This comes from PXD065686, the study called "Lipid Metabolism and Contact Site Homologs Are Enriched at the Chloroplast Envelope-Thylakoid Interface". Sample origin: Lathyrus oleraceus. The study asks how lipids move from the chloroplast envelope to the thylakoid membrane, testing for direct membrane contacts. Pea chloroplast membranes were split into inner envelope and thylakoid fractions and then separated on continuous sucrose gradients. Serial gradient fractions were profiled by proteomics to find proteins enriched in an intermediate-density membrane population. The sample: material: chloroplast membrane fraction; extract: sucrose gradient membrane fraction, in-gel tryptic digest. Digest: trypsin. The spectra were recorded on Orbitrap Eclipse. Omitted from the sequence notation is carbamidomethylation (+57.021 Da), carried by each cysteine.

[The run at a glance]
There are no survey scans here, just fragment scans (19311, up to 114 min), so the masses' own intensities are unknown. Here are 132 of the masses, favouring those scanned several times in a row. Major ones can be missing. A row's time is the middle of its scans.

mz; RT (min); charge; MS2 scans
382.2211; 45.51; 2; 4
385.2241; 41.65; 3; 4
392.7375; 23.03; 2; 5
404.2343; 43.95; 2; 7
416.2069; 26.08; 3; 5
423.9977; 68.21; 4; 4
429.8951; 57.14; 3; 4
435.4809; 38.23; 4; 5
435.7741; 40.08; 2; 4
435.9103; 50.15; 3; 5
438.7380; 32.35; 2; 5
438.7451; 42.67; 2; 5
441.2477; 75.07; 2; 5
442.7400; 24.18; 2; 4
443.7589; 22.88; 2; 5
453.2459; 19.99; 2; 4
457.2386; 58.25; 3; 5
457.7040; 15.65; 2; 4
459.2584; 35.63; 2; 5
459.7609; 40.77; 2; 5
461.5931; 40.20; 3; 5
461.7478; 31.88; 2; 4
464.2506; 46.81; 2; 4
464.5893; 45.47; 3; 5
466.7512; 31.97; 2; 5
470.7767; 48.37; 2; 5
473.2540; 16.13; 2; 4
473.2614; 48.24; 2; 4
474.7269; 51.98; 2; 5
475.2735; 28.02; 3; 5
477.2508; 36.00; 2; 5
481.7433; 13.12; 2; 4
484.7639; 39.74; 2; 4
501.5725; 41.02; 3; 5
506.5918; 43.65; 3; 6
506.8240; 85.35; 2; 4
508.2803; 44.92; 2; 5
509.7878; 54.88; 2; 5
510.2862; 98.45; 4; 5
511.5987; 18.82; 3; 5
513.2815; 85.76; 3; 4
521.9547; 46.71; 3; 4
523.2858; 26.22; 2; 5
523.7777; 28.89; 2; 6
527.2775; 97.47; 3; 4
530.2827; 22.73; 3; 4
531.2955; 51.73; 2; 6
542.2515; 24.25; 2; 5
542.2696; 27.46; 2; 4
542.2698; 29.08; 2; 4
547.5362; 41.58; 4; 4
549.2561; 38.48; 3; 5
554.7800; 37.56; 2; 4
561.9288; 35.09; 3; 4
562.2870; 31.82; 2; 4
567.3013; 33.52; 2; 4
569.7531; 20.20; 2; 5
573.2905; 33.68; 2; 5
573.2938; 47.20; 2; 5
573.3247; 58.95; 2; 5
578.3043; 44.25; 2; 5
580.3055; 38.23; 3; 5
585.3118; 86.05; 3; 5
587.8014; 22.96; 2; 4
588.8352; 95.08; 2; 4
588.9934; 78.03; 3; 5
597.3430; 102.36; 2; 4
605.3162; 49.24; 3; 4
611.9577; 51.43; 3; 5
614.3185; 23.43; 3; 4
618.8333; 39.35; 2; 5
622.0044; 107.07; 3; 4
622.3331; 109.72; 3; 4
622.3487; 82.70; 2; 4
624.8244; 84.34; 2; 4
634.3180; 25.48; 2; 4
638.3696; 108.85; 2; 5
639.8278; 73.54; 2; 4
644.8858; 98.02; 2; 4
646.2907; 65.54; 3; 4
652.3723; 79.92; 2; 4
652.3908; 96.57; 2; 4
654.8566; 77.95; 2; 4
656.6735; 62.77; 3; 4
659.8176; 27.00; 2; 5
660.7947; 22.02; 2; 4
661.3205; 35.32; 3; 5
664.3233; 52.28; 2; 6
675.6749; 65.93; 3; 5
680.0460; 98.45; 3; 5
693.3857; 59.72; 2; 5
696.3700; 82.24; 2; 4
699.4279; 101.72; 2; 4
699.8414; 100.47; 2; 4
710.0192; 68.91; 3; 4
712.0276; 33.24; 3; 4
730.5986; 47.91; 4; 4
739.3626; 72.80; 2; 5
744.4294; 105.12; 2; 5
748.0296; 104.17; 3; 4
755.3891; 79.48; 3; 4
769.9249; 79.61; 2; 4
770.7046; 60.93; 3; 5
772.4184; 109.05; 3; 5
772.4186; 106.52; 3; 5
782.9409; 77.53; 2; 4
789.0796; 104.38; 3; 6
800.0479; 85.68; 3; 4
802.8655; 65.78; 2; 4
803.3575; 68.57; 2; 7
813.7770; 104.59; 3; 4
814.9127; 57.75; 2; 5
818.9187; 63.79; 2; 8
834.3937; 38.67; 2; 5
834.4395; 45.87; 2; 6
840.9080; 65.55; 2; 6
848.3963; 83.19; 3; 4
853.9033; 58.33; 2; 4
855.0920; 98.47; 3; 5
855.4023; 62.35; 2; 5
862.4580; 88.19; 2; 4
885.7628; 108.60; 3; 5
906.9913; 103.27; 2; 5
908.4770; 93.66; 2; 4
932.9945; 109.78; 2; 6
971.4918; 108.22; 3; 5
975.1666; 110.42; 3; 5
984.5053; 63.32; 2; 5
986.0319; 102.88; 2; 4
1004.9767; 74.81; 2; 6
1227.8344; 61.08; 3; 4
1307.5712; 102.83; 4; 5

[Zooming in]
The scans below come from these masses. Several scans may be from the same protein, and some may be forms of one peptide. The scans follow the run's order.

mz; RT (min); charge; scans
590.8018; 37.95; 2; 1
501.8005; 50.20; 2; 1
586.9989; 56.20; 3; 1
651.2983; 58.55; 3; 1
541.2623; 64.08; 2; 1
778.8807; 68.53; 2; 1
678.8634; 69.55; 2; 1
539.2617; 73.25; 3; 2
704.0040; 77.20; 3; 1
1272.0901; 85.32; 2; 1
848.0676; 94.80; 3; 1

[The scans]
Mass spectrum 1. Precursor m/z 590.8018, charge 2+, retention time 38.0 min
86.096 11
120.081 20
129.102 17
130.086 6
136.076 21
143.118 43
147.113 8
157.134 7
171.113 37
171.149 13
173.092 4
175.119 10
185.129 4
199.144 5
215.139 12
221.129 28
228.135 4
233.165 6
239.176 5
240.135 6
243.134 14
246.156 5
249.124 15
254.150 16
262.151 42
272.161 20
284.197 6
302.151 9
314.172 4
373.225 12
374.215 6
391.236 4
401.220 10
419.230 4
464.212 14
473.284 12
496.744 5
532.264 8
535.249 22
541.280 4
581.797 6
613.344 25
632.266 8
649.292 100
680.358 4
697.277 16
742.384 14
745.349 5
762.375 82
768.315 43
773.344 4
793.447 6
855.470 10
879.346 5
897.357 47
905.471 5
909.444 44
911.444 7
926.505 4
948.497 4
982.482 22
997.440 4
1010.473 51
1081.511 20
Leading candidate: VATFINASDSR
Match confidence: almost certain
Fragment ions: {"imm L/I": 86.096, "imm F": 120.081, "a2": 143.118, "b2": 171.113, "AT internal": 173.092, "y1": 175.119, "TF-CO internal": 221.129, "IN internal": 228.135, "TF internal": 249.124, "b3-H2O": 254.150, "y2": 262.151, "b3": 272.161, "a4": 391.236, "b4-H2O": 401.220, "b4": 419.230, "y4": 464.212, "y9-H2O²⁺": 496.744, "y10-H2O²⁺": 532.264, "y5": 535.249, "prec-H2O²⁺": 581.797, "y6-NH3": 632.266, "y6": 649.292, "y7-NH3": 745.349, "y7": 762.375, "y8": 909.444}

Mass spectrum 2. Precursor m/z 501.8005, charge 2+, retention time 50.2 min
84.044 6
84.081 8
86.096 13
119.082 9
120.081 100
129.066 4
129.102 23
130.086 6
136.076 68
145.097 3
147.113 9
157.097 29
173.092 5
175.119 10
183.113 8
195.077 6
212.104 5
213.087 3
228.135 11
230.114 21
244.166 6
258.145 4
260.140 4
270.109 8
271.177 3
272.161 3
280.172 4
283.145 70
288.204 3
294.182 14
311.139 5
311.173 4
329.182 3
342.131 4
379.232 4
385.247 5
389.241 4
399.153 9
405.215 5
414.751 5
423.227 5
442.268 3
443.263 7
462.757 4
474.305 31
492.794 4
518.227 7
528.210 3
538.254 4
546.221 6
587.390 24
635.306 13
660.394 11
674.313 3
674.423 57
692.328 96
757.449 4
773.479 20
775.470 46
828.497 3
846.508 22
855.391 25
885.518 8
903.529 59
Leading candidate: VGATSLSVLR
Match confidence: almost certain
Fragment ions: {"imm L/I": 86.096, "a2": 129.102, "b2": 157.097, "y1": 175.119, "GAT-H2O internal": 212.104, "b3": 228.135, "GAT internal": 230.114, "y2-NH3": 271.177, "y2": 288.204, "b4-H2O": 311.173, "b4": 329.182, "y7-H2O²⁺": 379.232, "y8-H2O²⁺": 414.751, "y9-H2O²⁺": 443.263, "y4": 474.305, "prec-H2O²⁺": 492.794, "y5": 587.390, "y6": 674.423, "y7": 775.470, "y8": 846.508, "y9-H2O": 885.518, "y9": 903.529}
Likely co-fragmented peptide: FYGPDEFK, 2+, precursor 501.73. Ions: y1 147.113, y2 294.182, b2 311.139, y3 423.227, y4 538.254, y5 635.306, y6 692.328, y7 855.391

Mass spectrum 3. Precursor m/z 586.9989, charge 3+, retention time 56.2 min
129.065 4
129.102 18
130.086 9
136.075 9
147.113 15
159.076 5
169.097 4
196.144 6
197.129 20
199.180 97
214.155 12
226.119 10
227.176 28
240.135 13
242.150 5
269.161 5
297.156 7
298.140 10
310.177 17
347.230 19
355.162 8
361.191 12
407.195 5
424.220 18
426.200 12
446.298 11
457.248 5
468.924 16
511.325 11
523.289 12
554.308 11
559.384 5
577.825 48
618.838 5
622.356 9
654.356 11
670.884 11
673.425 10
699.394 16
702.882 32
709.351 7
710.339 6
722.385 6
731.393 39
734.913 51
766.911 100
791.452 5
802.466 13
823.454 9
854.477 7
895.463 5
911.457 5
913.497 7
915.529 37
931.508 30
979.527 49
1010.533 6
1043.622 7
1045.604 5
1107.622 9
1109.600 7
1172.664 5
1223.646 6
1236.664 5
Leading candidate: IIAGPAEKPM(ox)IVVNYK
Match confidence: almost certain
Fragment ions: {"AG internal": 129.065, "y1-H2O": 129.102, "y1-NH3": 130.086, "imm Y": 136.075, "y1": 147.113, "PA internal": 169.097, "a2": 199.180, "AGP internal": 226.119, "b2": 227.176, "IAG internal": 242.150, "AGPA internal": 297.156, "PAE internal": 298.140, "y2": 310.177, "GPAE internal": 355.162, "y3-NH3": 407.195, "y3": 424.220, "PM(ox)IV internal": 457.248, "y4": 523.289, "y10²⁺": 618.838, "y5": 622.356, "y11²⁺": 654.356, "y12-CH4SO²⁺": 670.884, "y13-CH4SO²⁺": 699.394, "y12²⁺": 702.882, "y13-H2O²⁺": 722.385, "y13²⁺": 731.393, "y14-CH4SO²⁺": 734.913, "y14²⁺": 766.911, "y15-CH4SO²⁺": 791.452, "y15²⁺": 823.454, "y8-CH4SO": 915.529, "y8": 979.527, "y9-CH4SO": 1043.622, "y9": 1107.622, "y10-CH4SO": 1172.664, "y10": 1236.664}

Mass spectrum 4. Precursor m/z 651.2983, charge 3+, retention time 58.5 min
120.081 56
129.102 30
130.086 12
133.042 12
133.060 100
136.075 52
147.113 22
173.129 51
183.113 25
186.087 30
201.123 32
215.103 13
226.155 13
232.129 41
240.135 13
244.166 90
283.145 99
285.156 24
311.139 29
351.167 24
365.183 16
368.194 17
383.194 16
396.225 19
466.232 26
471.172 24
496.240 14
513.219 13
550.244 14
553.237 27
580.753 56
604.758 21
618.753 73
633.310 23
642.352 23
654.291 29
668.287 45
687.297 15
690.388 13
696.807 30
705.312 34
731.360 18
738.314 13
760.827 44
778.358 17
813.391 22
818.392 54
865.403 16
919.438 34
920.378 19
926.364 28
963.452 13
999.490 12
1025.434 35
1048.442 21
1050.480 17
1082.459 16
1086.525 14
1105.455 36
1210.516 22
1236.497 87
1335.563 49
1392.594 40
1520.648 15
Leading candidate: FYCSPHQGAGMVGQVTVN
Match confidence: almost certain
Fragment ions: {"imm F": 120.081, "imm C(cam)": 133.042, "y1": 133.060, "imm Y": 136.075, "VT-CO internal": 173.129, "VT-H2O internal": 183.113, "QG internal": 186.087, "VT internal": 201.123, "y2-NH3": 215.103, "y2": 232.129, "a2": 283.145, "VGQ internal": 285.156, "b2": 311.139, "b3": 471.172, "b10²⁺": 553.237, "b11²⁺": 618.753, "b12²⁺": 668.287, "b13²⁺": 696.807, "b14²⁺": 760.827, "b7": 920.378, "b9": 1048.442, "b10": 1105.455, "b11": 1236.497, "b12": 1335.563, "b13": 1392.594, "b14": 1520.648}

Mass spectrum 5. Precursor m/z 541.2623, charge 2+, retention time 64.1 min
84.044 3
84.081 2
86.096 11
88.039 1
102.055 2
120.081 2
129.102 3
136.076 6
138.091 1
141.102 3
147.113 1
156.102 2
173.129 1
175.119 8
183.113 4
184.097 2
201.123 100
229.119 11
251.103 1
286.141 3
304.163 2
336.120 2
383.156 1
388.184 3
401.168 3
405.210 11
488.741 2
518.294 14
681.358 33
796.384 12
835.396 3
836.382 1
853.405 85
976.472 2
Leading candidate: DLGDYLTER
Match confidence: almost certain
Fragment ions: {"imm E-H2O": 84.044, "imm L/I": 86.096, "a1": 88.039, "imm E": 102.055, "imm Y": 136.076, "y1": 175.119, "a2": 201.123, "b2": 229.119, "b3": 286.141, "y2": 304.163, "GDY internal": 336.120, "b4-H2O": 383.156, "y3-NH3": 388.184, "b4": 401.168, "y3": 405.210, "y4": 518.294, "y5": 681.358, "y6": 796.384, "y7-H2O": 835.396, "y7-NH3": 836.382, "y7": 853.405}

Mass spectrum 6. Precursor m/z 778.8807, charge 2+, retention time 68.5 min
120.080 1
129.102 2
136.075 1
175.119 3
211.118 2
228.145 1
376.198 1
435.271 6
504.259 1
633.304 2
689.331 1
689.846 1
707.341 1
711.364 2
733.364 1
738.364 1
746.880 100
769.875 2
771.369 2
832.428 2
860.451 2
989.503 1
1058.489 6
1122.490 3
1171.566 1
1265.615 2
Leading candidate: ARFEELNM(ox)DLFR
Match confidence: highly likely
Fragment ions: {"imm F": 120.080, "y1": 175.119, "b2-NH3": 211.118, "b2": 228.145, "y3": 435.271, "b4": 504.259, "b5": 633.304, "prec-CH4SO²⁺": 746.880, "prec-H2O²⁺": 769.875, "y8-CH4SO": 989.503, "b9-CH4SO": 1058.489, "b9": 1122.490, "y10-CH4SO": 1265.615}

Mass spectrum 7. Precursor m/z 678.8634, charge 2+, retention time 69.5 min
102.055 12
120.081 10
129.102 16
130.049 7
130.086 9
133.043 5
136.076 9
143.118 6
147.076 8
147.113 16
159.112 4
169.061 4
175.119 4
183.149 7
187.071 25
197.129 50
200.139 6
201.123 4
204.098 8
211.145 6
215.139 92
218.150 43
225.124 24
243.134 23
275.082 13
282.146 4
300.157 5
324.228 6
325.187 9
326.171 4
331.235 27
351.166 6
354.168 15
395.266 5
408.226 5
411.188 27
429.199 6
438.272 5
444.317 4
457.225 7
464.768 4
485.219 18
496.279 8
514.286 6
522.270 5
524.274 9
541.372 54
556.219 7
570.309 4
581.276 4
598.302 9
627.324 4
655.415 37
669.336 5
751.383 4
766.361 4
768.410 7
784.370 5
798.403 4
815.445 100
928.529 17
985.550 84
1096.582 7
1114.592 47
Leading candidate: ELEGLCNPIIAK
Match confidence: almost certain
Fragment ions: {"a1": 102.055, "y1-H2O": 129.102, "y1-NH3": 130.086, "imm C(cam)": 133.043, "y1": 147.113, "EG-H2O internal": 169.061, "PI-CO internal": 183.149, "EG internal": 187.071, "y2-H2O": 200.139, "y2-NH3": 201.123, "PI internal": 211.145, "a2": 215.139, "y2": 218.150, "b2-H2O": 225.124, "b2": 243.134, "CN internal": 275.082, "LEG-H2O internal": 282.146, "LEG internal": 300.157, "PII internal": 324.228, "NPI internal": 325.187, "y3": 331.235, "b3-H2O": 354.168, "PIIA internal": 395.266, "y7²⁺": 408.226, "b4-H2O": 411.188, "b4": 429.199, "NPII internal": 438.272, "y4": 444.317, "y8²⁺": 464.768, "LCNP internal": 485.219, "b5-H2O": 524.274, "y5": 541.372, "y6": 655.415, "y7": 815.445, "y8": 928.529, "y9": 985.550, "y10-H2O": 1096.582, "y10": 1114.592}

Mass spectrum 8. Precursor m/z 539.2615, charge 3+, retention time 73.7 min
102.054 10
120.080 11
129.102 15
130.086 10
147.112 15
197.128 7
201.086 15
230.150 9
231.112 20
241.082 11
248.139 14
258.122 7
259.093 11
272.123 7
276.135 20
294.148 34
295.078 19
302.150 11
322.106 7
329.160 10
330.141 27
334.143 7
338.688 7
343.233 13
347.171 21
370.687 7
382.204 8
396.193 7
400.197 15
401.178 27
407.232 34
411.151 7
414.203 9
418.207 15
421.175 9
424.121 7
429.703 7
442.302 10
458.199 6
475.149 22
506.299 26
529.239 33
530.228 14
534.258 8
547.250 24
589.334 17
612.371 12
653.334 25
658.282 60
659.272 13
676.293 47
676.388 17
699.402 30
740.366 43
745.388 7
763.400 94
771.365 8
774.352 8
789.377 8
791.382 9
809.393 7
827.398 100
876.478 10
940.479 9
Leading candidate: QFAAEEISSM(ox)VLM(ox)K
Match confidence: almost certain
Fragment ions: {"imm E": 102.054, "imm F": 120.080, "y1-H2O": 129.102, "y1-NH3": 130.086, "y1": 147.112, "AE internal": 201.086, "y2-CH4SO": 230.150, "EE-H2O internal": 241.082, "a2": 248.139, "b2-H2O": 258.122, "EE internal": 259.093, "AAE internal": 272.123, "b2": 276.135, "y2": 294.148, "SSM(ox) internal": 322.106, "b3-H2O": 329.160, "b3-NH3": 330.141, "SM(ox)V internal": 334.143, "y6-CH4SO²⁺": 338.688, "y3-CH4SO": 343.233, "b3": 347.171, "y6²⁺": 370.687, "y7-CH4SO²⁺": 382.204, "b4-H2O": 400.197, "b4-NH3": 401.178, "y3": 407.232, "y7²⁺": 414.203, "b4": 418.207, "SSM(ox)V internal": 421.175, "y4-CH4SO": 442.302, "y4": 506.299, "b5-H2O": 529.239, "b5-NH3": 530.228, "b5": 547.250, "y5-CH4SO": 589.334, "y5": 653.334, "b6-H2O": 658.282, "b6-NH3": 659.272, "b6": 676.293, "y6": 740.366, "y7-CH4SO": 763.400, "b7-H2O": 771.365, "b7": 789.377, "y7-H2O": 809.393, "y7": 827.398, "y8": 940.479}

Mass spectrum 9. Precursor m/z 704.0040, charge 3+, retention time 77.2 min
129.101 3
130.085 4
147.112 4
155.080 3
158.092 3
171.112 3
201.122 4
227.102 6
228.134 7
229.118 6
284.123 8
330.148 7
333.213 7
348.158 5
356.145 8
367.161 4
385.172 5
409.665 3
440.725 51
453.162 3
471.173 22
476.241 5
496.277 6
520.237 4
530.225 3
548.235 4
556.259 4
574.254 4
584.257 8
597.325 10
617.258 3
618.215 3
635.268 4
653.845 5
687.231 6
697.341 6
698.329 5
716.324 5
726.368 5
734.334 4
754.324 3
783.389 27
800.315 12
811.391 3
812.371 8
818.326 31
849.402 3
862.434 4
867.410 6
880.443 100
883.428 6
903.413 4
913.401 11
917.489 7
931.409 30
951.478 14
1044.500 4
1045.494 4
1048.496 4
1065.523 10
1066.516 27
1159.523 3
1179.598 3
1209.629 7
Leading candidate: ISM(ox)PEEDLLN(deam)APGETYSVK
Match confidence: highly likely
Fragment ions: {"y1-H2O": 129.101, "y1-NH3": 130.085, "y1": 147.112, "PG internal": 155.080, "b2": 201.122, "PE internal": 227.102, "DL internal": 229.118, "N(deam)AP internal": 284.123, "b3-H2O": 330.148, "y3": 333.213, "b3": 348.158, "PEE internal": 356.145, "PGET internal": 385.172, "y8²⁺": 440.725, "PEED internal": 471.173, "y9²⁺": 476.241, "y4": 496.277, "PGETY internal": 548.235, "b5": 574.254, "PEEDL internal": 584.257, "y5": 597.325, "PGETYS internal": 635.268, "PEEDLL internal": 697.341, "prec-NH3³⁺": 698.329, "y6": 726.368, "b7-CH4SO": 754.324, "y7": 783.389, "b7-H2O": 800.315, "b7": 818.326, "y8-H2O": 862.434, "b8-CH4SO": 867.410, "y8": 880.443, "a8": 903.413, "b8-H2O": 913.401, "b8": 931.409, "y9": 951.478, "b9": 1044.500, "b9+i": 1045.494, "y10-H2O": 1048.496, "y10": 1066.516, "b10": 1159.523, "y11": 1179.598}

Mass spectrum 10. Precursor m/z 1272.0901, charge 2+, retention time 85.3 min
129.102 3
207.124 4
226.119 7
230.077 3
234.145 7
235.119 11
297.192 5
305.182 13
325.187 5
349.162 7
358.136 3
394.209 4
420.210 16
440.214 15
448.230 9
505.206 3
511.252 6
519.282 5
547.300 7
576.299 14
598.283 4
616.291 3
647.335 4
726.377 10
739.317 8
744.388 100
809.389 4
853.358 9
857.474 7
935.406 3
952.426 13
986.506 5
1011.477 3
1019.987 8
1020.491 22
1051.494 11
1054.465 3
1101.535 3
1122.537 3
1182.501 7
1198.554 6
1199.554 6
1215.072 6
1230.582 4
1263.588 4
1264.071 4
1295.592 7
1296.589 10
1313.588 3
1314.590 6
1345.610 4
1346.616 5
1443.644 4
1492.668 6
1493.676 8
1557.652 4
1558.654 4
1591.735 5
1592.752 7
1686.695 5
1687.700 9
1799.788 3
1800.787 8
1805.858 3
Leading candidate: N(deam)NAGFPHNVVFDEDEIPAGVDASK
Match confidence: about even
Also possible: NN(deam)AGFPHNVVFDEDEIPAGVDASK [about even]
Positional isomers that this scan does not fully resolve.
Fragment ions (first sequence): {"y1-H2O": 129.102, "PH-CO internal": 207.124, "PAG internal": 226.119, "b2": 230.077, "y2": 234.145, "PH internal": 235.119, "y3": 305.182, "PAGV internal": 325.187, "PHN internal": 349.162, "b4": 358.136, "y4": 420.210, "PAGVD internal": 440.214, "PHNV internal": 448.230, "b5": 505.206, "PAGVDA internal": 511.252, "y5": 519.282, "PHNVV internal": 547.300, "y6": 576.299, "y7": 647.335, "y8-H2O": 726.377, "b7": 739.317, "y8": 744.388, "b8": 853.358, "y9": 857.474, "b9-NH3": 935.406, "b9": 952.426, "y10": 986.506, "y19-NH3²⁺": 1011.477, "y19²⁺": 1019.987, "b10": 1051.494, "y11": 1101.535, "b11": 1198.554, "b11+i": 1199.554, "y12": 1230.582, "prec-NH3²⁺": 1263.588, "b12-H2O": 1295.592, "b12-H2O+i": 1296.589, "b12": 1313.588, "y13": 1345.610, "y13+i": 1346.616, "y14": 1492.668, "y14+i": 1493.676, "b14": 1557.652, "b14+i": 1558.654, "y15": 1591.735, "y15+i": 1592.752, "b15": 1686.695, "b15+i": 1687.700, "b16": 1799.788}

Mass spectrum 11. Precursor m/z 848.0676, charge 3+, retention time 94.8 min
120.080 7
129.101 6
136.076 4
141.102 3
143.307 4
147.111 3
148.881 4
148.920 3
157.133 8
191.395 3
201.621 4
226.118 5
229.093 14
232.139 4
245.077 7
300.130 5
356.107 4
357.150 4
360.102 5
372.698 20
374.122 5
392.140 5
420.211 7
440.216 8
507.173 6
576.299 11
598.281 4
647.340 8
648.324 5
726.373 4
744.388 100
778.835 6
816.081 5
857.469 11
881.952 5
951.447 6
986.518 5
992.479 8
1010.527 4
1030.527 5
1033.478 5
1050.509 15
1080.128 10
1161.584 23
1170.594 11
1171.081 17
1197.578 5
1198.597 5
Leading candidate: NNAGFPHNVVFDEDEIPAGVDASK
Match confidence: almost certain
Fragment ions: {"imm F": 120.080, "y1-H2O": 129.101, "y1": 147.111, "PAG internal": 226.118, "b2": 229.093, "DE internal": 245.077, "b3": 300.130, "EDE-H2O internal": 356.107, "b4": 357.150, "DED internal": 360.102, "y8²⁺": 372.698, "EDE internal": 374.122, "y4": 420.211, "PAGVD internal": 440.216, "FDED internal": 507.173, "y6": 576.299, "y7": 647.340, "y8-H2O": 726.373, "y8": 744.388, "b14²⁺": 778.835, "y9": 857.469, "b9": 951.447, "y10": 986.518, "b10-NH3": 1033.478, "b10": 1050.509, "b11": 1197.578}

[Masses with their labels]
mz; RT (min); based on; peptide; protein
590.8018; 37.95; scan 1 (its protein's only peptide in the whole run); VATFINASDSR; cysteine desulfurase (A0A9D4WRJ0) (rests on one peptide)
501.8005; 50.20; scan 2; VGATSLSVLR; Protein root UVB sensitive 5 (A0A9D4Y0P6)
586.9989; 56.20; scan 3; IIAGPAEKPM(ox)IVVNYK; Mediator of RNA polymerase II transcription subunit 37c (A0A9D4XTA7)
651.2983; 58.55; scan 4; FYCSPHQGAGMVGQVTVN; PETE
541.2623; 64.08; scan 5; DLGDYLTER; Carbamoyl phosphate synthase small chain, chloroplastic (A0A9D4WP14)
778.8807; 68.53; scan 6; ARFEELNM(ox)DLFR; Mediator of RNA polymerase II transcription subunit 37c (A0A9D4XTA7)
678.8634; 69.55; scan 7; ELEGLCNPIIAK; Mediator of RNA polymerase II transcription subunit 37c (A0A9D4XTA7)
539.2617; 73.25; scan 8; QFAAEEISSM(ox)VLM(ox)K; Mediator of RNA polymerase II transcription subunit 37c (A0A9D4XTA7)
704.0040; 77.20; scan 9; ISM(ox)PEEDLLN(deam)APGETYSVK; PETE
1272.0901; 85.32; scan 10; N(deam)NAGFPHNVVFDEDEIPAGVDASK (site uncertain); PETE
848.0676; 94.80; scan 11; NNAGFPHNVVFDEDEIPAGVDASK; PETE

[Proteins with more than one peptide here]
- Scans 3, 6, 7 and 8: 4 peptides of Mediator of RNA polymerase II transcription subunit 37c (KIW84_031828, A0A9D4XTA7). These scans cover residues 97-112, 117-130, 306-317 and 604-615 of its 649 residues.
- Scans 4, 9, 10 and 11: 3 peptides of Plastocyanin, chloroplastic (PETE, P16002). These scans cover residues 100-142 and 151-168 of its 168 residues.